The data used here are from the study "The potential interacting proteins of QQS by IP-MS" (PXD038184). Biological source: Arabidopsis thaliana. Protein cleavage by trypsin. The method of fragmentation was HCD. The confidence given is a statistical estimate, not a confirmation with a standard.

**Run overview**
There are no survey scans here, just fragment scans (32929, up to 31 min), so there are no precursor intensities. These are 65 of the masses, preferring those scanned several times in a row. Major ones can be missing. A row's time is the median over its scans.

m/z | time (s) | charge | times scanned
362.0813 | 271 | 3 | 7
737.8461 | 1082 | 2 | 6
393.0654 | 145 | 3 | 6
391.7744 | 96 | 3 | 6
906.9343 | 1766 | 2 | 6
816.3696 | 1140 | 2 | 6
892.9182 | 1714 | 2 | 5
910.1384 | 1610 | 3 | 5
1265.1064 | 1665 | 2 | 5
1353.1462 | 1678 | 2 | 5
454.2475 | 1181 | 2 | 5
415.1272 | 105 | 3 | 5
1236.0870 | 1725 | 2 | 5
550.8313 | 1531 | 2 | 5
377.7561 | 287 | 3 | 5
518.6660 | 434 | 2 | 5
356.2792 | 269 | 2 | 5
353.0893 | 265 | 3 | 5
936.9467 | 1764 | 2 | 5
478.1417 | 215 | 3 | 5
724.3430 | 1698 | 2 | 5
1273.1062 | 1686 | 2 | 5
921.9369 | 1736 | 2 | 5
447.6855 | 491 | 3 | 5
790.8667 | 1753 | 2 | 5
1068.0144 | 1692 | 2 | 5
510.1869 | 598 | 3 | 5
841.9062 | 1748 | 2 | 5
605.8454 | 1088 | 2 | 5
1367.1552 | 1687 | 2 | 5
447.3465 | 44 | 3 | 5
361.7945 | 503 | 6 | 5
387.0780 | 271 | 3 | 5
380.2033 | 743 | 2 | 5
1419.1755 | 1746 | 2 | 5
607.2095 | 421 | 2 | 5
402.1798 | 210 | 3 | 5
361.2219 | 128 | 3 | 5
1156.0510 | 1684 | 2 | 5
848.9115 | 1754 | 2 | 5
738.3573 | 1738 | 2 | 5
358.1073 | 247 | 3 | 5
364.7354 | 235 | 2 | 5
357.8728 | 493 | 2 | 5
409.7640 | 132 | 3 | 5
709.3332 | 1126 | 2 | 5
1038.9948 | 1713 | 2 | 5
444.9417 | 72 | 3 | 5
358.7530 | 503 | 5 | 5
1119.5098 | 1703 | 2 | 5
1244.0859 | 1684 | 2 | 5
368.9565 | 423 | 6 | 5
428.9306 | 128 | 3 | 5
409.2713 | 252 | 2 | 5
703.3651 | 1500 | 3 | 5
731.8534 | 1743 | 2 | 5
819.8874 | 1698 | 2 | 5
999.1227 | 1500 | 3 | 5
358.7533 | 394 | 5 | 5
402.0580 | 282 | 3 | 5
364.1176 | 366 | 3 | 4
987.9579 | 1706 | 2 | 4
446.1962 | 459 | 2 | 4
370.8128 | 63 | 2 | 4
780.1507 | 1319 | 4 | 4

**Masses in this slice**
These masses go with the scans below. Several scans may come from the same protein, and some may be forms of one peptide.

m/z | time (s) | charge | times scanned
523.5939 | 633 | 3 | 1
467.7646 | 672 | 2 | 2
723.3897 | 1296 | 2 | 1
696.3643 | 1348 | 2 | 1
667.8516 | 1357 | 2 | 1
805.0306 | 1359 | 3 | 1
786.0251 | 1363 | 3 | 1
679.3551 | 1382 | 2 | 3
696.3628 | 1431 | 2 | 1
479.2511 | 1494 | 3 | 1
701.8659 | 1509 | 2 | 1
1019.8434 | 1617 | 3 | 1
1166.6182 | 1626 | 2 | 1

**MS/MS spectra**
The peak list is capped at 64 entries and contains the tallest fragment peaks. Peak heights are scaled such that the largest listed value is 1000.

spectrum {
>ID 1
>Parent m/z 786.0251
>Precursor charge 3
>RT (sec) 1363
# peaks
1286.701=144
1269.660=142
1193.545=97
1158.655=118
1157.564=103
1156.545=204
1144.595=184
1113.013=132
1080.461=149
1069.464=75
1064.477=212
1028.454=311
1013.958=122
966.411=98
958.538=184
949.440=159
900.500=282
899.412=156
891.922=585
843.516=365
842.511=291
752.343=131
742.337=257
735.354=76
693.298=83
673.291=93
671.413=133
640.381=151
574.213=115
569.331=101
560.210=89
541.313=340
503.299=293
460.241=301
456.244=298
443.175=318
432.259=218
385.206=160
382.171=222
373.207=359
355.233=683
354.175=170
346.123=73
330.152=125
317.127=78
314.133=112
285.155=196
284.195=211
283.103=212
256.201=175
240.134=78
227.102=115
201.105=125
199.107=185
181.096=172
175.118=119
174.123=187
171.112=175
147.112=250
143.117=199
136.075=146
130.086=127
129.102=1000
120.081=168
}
What each peak is: 147.112 (y1), 373.207 (y3), 460.241 (y4), 752.343 (y6), 899.412 (y7), 1028.454 (y8), 1156.545 (y9), 735.354 (y12^2), 891.922 (y15^2), 949.440 (y16^2), 1013.958 (y17^2), 1064.477 (y18^2), 1113.013 (y19^2), 742.337 (y19^3), 330.152 (b3), 574.213 (b5), 129.102 (y1-18), 130.086 (y1-17), 201.105 (a2), 314.133 (DPT internal), 346.123 (TED internal), 443.175 (PTED internal), 120.081 (imm(F)), 136.075 (imm(Y))
Leading candidate: MPTEDPTDEALKEFYESPEK - very strong

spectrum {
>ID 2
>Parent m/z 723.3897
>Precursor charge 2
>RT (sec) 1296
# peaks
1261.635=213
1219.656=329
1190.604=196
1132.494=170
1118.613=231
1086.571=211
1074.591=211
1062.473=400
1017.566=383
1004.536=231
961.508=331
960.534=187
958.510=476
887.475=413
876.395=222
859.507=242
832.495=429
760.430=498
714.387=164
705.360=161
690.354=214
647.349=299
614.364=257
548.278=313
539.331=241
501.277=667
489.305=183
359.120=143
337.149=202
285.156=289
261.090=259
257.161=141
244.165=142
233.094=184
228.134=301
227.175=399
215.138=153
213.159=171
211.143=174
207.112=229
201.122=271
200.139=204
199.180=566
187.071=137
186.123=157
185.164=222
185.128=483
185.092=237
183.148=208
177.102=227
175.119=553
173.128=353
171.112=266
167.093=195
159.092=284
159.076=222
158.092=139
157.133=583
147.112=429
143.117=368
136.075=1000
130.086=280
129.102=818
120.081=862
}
What each peak is: 147.112 (y1), 489.305 (y5), 832.495 (y8), 1004.536 (y9), 1190.604 (y11), 1261.635 (y12), 185.128 (b2), 129.102 (y1-18), 130.086 (y1-17), 200.139 (y2-18), 201.122 (y2-17), 157.133 (a2), 714.387 (prec-18^2), 359.120 (GED(cam) internal), 120.081 (imm(F))
Leading candidate: AIAGED(cam)PFVTGIAK - weak

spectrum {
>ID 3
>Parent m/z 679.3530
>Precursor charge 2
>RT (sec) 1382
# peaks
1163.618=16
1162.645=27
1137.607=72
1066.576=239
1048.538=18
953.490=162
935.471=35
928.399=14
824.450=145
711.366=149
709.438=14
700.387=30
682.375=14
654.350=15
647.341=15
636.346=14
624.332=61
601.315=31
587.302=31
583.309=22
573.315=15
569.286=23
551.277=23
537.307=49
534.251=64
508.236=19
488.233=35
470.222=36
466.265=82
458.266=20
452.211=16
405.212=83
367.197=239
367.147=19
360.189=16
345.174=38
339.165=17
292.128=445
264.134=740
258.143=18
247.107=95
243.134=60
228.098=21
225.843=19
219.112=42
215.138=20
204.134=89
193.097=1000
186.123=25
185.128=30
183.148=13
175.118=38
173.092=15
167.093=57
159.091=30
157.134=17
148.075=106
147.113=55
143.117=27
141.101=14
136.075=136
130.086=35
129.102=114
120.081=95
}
What each peak is: 147.113 (y1), 204.134 (y2), 367.197 (y3), 466.265 (y4), 537.307 (y5), 624.332 (y6), 711.366 (y7), 824.450 (y8), 953.490 (y9), 1066.576 (y10), 1137.607 (y11), 292.128 (b2), 405.212 (b3), 534.251 (b4), 647.341 (b5), 129.102 (y1-18), 130.086 (y1-17), 186.123 (y2-18), 193.097 (a1), 264.134 (a2), 157.134 (AL-28 internal), 185.128 (AL internal), 215.138 (LE-28 internal), 243.134 (LE internal), 258.143 (SAV internal), 345.174 (SSAV internal), 136.075 (imm(Y))
Leading candidate: (cam)-YALELSSAVYGK - strong

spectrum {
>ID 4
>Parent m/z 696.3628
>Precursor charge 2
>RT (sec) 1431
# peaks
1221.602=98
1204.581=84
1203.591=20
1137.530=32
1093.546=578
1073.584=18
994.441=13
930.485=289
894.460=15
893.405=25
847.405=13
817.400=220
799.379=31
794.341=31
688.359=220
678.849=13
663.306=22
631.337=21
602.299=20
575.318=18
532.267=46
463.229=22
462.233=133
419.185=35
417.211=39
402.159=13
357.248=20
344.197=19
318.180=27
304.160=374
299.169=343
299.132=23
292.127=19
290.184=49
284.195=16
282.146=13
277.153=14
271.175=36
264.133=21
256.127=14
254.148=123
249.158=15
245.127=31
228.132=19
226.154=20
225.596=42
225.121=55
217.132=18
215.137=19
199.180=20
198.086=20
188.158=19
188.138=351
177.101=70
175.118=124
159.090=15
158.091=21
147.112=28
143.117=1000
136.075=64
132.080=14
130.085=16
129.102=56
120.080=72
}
What each peak is: 175.118 (y1), 304.160 (y2), 419.185 (y3), 532.267 (y4), 631.337 (y5), 688.359 (y6), 817.400 (y7), 930.485 (y8), 1093.546 (y9), 1221.602 (y10), 299.169 (b2), 462.233 (b3), 575.318 (b4), 158.091 (y1-17), 402.159 (y3-17), 1203.591 (y10-18), 1204.581 (y10-17), 602.299 (y10-18^2), 282.146 (b2-17), 143.117 (a1), 271.175 (a2), 249.158 (YL-28 internal), 264.133 (QY-28 internal), 277.153 (YL internal), 292.127 (QY internal), 136.075 (imm(Y))
Leading candidate: (cam)-LQYLEGVIDER - strong

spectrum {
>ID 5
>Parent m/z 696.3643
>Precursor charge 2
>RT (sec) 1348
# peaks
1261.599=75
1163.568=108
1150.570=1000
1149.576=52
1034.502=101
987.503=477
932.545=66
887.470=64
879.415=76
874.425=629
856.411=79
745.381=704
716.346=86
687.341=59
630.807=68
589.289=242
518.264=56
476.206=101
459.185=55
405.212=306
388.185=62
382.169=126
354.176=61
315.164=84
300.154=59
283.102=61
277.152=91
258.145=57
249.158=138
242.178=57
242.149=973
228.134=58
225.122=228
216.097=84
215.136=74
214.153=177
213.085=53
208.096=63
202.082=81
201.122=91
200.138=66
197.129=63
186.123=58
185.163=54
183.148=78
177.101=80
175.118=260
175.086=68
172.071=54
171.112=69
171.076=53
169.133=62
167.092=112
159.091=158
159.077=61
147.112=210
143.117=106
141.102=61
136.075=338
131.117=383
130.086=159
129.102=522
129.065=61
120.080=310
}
What each peak is: 175.118 (y1), 476.206 (y3), 589.289 (y4), 745.381 (y6), 874.425 (y7), 987.503 (y8), 1150.570 (y9), 242.149 (b2), 405.212 (b3), 459.185 (y3-17), 856.411 (y7-18), 1261.599 (y10-17), 630.807 (y10-18^2), 225.122 (b2-17), 388.185 (b3-17), 687.341 (b6-17), 214.153 (a2), 249.158 (YL-28 internal), 277.152 (YL internal), 300.154 (LEG internal), 136.075 (imm(Y))
Leading candidate: LQYLEGVIDE(cam)R - very weak; LQYLEGVID(cam)ER - very weak

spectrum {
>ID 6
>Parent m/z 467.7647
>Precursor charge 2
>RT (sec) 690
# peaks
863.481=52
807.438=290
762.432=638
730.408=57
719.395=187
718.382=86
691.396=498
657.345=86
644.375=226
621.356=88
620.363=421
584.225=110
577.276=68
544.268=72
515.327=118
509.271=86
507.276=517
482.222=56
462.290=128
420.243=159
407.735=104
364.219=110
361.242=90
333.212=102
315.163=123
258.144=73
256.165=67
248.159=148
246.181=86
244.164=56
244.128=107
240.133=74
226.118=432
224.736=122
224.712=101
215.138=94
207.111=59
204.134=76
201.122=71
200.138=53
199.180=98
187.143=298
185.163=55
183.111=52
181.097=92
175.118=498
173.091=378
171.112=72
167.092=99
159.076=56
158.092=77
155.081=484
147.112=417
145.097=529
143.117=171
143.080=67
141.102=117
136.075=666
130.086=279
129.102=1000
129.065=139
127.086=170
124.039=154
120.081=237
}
What each peak is: 147.112 (y1), 246.181 (y2), 333.212 (y3), 420.243 (y4), 507.276 (y5), 620.363 (y6), 691.396 (y7), 762.432 (y8), 863.481 (y9), 173.091 (b2), 244.128 (b3), 315.163 (b4), 129.102 (y1-18), 130.086 (y1-17), 155.081 (b2-18), 226.118 (b3-18), 145.097 (a2), 143.080 (AA internal), 183.111 (IS-18 internal), 201.122 (IS internal), 256.165 (AAI internal)
Leading candidate: ATAAISSSVK - very strong

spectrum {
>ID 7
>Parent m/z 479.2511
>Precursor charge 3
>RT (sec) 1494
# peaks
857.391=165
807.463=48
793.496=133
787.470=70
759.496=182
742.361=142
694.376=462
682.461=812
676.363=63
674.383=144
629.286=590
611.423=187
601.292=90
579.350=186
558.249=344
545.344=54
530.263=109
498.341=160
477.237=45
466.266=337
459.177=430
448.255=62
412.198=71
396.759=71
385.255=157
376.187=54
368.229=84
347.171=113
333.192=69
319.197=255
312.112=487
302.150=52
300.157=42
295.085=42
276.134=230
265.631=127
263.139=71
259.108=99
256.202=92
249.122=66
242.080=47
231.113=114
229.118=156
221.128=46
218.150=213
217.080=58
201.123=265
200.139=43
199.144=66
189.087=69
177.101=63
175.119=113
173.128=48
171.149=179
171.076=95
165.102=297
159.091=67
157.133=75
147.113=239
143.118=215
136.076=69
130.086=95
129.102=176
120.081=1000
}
What each peak is: 147.113 (y1), 218.150 (y2), 319.197 (y3), 466.266 (y4), 579.350 (y5), 694.376 (y6), 807.463 (y7), 312.112 (b2), 459.177 (b3), 558.249 (b4), 629.286 (b5), 857.391 (b7), 129.102 (y1-18), 130.086 (y1-17), 200.139 (y2-18), 201.123 (y2-17), 448.255 (y4-18), 676.363 (y6-18), 601.292 (a5), 221.128 (FT-28 internal), 229.118 (ID internal), 231.113 (FT-18 internal), 249.122 (FT internal), 300.157 (AID internal), 376.187 (DIF internal), 477.237 (DIFT internal), 120.081 (imm(F))
Leading candidate: C(pam)HFVAIDIFTAK - moderate

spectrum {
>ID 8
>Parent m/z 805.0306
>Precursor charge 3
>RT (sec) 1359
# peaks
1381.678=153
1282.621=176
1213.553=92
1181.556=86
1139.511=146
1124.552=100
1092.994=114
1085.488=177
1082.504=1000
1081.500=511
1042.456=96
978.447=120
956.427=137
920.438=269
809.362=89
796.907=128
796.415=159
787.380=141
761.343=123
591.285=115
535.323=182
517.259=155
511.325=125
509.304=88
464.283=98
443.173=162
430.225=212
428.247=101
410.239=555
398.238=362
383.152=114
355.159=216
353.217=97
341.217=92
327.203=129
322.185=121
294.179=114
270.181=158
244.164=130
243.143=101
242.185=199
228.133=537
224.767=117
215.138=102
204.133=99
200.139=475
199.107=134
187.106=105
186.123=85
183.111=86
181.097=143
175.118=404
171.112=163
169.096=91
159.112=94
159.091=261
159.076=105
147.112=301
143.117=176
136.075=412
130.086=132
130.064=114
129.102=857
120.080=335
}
Compared with scan 1, this peptide measures about 57.02 Da heavier. The peaks in common include that scan's y1. Shifted by that mass: scan 1's y3 to 430.225, y4 to 517.259, y6 to 809.362, y7 to 956.427, y8 to 1085.488.
What each peak is: 147.112 (y1), 430.225 (y3), 517.259 (y4), 809.362 (y6), 956.427 (y7), 1085.488 (y8), 1213.553 (y9), 920.438 (y15^2), 1042.456 (y17^2), 1092.994 (y18^2), 761.343 (y19^3), 129.102 (y1-18), 130.086 (y1-17), 120.080 (imm(F)), 136.075 (imm(Y))
Leading candidate: MPTEDPTDEALKEFYESPE(cam)K - moderate

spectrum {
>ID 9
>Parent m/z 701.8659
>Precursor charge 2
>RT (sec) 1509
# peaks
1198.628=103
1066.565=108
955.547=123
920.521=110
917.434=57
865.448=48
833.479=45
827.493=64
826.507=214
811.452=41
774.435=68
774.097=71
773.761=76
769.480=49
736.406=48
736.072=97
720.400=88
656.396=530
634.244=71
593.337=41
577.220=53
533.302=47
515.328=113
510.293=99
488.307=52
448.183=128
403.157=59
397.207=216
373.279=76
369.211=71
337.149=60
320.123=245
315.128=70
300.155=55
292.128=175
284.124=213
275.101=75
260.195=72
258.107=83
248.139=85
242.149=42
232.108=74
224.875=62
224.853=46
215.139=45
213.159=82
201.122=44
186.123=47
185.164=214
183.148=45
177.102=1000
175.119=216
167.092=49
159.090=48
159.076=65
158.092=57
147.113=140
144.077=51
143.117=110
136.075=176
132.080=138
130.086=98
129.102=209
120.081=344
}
What each peak is: 147.113 (y1), 260.195 (y2), 373.279 (y3), 488.307 (y4), 656.396 (y6), 769.480 (y7), 826.507 (y8), 955.547 (y9), 1198.628 (y11), 320.123 (b2), 448.183 (b3), 577.220 (b4), 634.244 (b5), 129.102 (y1-18), 130.086 (y1-17), 533.302 (y10-18^2), 177.102 (a1), 292.128 (a2), 258.107 (QE internal), 284.124 (PAD internal), 300.155 (EGL internal), 315.128 (QEG internal), 397.207 (EGLP internal), 510.293 (PADLI internal), 120.081 (imm(F))
Leading candidate: (cam)-FDQEGLPADLIK - strong

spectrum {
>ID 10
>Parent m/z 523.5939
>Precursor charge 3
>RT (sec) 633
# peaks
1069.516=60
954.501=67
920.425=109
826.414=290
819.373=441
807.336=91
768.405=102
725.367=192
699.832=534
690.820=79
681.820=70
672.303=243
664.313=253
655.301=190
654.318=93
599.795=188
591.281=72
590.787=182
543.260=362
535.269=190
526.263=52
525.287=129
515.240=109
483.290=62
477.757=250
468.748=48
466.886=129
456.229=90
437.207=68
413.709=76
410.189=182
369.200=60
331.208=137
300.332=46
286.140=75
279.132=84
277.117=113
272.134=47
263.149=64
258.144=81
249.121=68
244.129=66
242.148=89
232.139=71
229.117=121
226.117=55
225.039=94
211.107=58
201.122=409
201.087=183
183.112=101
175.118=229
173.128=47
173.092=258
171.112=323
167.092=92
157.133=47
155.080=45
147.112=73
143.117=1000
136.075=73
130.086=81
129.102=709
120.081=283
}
What each peak is: 175.118 (y1), 331.208 (y3), 525.287 (y4), 263.149 (y4^2), 725.367 (y6), 826.414 (y7), 413.709 (y7^2), 954.501 (y8), 477.757 (y8^2), 535.269 (y9^2), 599.795 (y10^2), 664.313 (y11^2), 699.832 (y12^2), 466.886 (y12^3), 171.112 (b2), 242.148 (b3), 468.748 (y8-18^2), 526.263 (y9-18^2), 590.787 (y10-18^2), 591.281 (y10-17^2), 655.301 (y11-18^2), 690.820 (y12-18^2), 143.117 (a2), 155.080 (TA-18 internal), 173.092 (TA internal), 201.087 (AE internal), 244.129 (DK internal)
Leading candidate: GLAEEDKTAEH(cam)GVR - moderate

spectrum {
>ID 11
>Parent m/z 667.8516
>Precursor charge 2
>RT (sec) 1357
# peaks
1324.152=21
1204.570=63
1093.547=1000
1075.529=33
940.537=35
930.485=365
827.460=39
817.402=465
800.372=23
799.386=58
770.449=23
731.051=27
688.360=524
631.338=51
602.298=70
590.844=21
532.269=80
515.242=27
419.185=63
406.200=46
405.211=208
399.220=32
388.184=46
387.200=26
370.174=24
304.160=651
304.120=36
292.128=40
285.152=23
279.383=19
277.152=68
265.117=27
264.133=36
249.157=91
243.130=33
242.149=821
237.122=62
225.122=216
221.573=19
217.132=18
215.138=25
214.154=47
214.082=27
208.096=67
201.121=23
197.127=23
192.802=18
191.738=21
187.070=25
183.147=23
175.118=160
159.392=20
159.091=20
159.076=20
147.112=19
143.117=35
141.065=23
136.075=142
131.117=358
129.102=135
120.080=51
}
Relative to scan 4, the neutral mass is about 57.02 Da lighter. The peaks in common include that scan's y2, y3, y4, y5, y6, y7, y8 and y9. Moved by the same mass: that scan's b2 to 242.149, b3 to 405.211.
What each peak is: 175.118 (y1), 304.160 (y2), 419.185 (y3), 532.269 (y4), 631.338 (y5), 688.360 (y6), 817.402 (y7), 930.485 (y8), 1093.547 (y9), 242.149 (b2), 405.211 (b3), 515.242 (y4-17), 799.386 (y7-18), 800.372 (y7-17), 1075.529 (y9-18), 1204.570 (y10-17), 602.298 (y10-18^2), 225.122 (b2-17), 387.200 (b3-18), 388.184 (b3-17), 214.154 (a2), 159.076 (EG-28 internal), 187.070 (EG internal), 249.157 (YL-28 internal), 264.133 (QY-28 internal), 277.152 (YL internal), 292.128 (QY internal), 399.220 (LEGV internal), 136.075 (imm(Y))
Leading candidate: LQYLEGVIDER - very strong

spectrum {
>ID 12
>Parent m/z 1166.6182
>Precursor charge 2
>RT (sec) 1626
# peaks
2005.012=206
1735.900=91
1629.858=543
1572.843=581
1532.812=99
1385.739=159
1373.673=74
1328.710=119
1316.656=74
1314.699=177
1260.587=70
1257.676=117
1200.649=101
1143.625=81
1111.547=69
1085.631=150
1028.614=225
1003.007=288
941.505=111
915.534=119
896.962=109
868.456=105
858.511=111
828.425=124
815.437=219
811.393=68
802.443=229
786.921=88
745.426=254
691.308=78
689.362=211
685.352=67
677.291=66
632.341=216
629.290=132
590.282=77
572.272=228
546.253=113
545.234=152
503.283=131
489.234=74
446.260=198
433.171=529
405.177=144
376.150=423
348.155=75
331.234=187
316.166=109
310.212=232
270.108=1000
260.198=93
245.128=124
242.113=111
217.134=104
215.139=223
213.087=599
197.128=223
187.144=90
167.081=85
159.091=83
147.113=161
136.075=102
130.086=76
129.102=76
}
What each peak is: 147.113 (y1), 260.198 (y2), 331.234 (y3), 503.283 (y4), 689.362 (y5), 802.443 (y6), 915.534 (y7), 1028.614 (y8), 1085.631 (y9), 1200.649 (y10), 1314.699 (y11), 1385.739 (y12), 1532.812 (y13), 1629.858 (y14), 815.437 (y14^2), 896.962 (y15^2), 2005.012 (y17), 1003.007 (y17^2), 215.139 (b2), 129.102 (y1-18), 130.086 (y1-17), 197.128 (b2-18), 310.212 (b3-18), 685.352 (b6-18), 187.144 (a2), 316.166 (PFA internal), 376.150 (PDY internal), 489.234 (IPDY internal), 545.234 (PFAND internal), 691.308 (PDYPFA internal), 136.075 (imm(Y)), 159.091 (imm(W))
Leading candidate: LTIPDYPFANDGLILWD(cam)AIK - weak; LTIPDYPFAND(cam)GLILWDAIK - very weak

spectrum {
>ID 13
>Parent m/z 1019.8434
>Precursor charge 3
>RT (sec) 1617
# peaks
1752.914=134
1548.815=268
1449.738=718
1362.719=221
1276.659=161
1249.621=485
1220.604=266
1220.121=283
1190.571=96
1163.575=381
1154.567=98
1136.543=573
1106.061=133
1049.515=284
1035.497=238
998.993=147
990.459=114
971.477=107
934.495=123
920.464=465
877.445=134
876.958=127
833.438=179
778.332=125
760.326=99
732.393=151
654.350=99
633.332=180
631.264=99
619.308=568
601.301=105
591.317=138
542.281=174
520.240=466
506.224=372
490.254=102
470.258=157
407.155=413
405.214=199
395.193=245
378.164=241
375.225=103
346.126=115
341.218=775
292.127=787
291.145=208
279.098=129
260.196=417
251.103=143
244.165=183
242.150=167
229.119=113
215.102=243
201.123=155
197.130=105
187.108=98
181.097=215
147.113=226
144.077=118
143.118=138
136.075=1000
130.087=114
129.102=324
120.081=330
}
What each peak is: 147.113 (y1), 260.196 (y2), 375.225 (y3), 490.254 (y4), 833.438 (y8), 920.464 (y9), 1035.497 (y10), 1136.543 (y11), 1249.621 (y12), 1362.719 (y13), 1449.738 (y14), 1548.815 (y15), 1752.914 (y17), 876.958 (y17^2), 998.993 (y19^2), 1049.515 (y20^2), 1106.061 (y21^2), 1163.575 (y22^2), 1220.121 (y23^2), 1276.659 (y24^2), 215.102 (b2), 378.164 (b3), 506.224 (b4), 619.308 (b5), 732.393 (b6), 1190.571 (b10), 129.102 (y1-18), 130.087 (y1-17), 990.459 (y19-17^2), 1154.567 (y22-18^2), 601.301 (b5-18), 187.108 (a2), 591.317 (a5), 201.123 (SL internal), 229.119 (ID internal), 242.150 (QL internal), 251.103 (DY-28 internal), 279.098 (DY internal), 292.127 (YQ internal), 346.126 (TED internal), 405.214 (YQL internal), 407.155 (DYQ internal), 470.258 (QLID internal), 520.240 (DYQL internal), 120.081 (imm(F)), 136.075 (imm(Y))
Leading candidate: VDYQLIDITEDGFVSLLTDSGGTKDDLK - very strong

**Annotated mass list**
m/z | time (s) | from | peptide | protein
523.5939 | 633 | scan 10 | GLAEEDKTAEH(cam)GVR (uncertain) | LOX2, if the peptide is right
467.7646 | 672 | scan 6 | ATAAISSSVK | 3-hydroxyacyl-CoA dehydrogenase family protein (Q9LDF5)
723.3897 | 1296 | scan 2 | AIAGED(cam)PFVTGIAK (only a guess) | HAT, if the peptide is right
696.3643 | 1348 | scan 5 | LQYLEGVIDE(cam)R (only a guess) | LOX2, if the peptide is right
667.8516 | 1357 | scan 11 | LQYLEGVIDER | LOX2
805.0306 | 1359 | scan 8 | MPTEDPTDEALKEFYESPE(cam)K (uncertain) | LOX2, if the peptide is right
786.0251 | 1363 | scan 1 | MPTEDPTDEALKEFYESPEK | LOX2
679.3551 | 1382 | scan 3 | (cam)-YALELSSAVYGK | LOX2
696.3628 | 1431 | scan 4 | (cam)-LQYLEGVIDER | LOX2
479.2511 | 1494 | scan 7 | C(pam)HFVAIDIFTAK (uncertain) | ELF5A-2, if the peptide is right
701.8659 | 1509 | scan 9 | (cam)-FDQEGLPADLIK | LOX2
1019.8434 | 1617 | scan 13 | VDYQLIDITEDGFVSLLTDSGGTKDDLK | ELF5A-2
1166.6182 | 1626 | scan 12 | LTIPDYPFANDGLILWD(cam)AIK (uncertain) | LOX2, if the peptide is right

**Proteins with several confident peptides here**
- Scans 1, 3, 4, 9 and 11: 4 peptides of Lipoxygenase 2, chloroplastic (LOX2, P38418). These scans cover residues 617-628, 632-643, 771-790 and 847-857 of its 896 residues. Scans 5, 8, 10 and 12 may belong here too.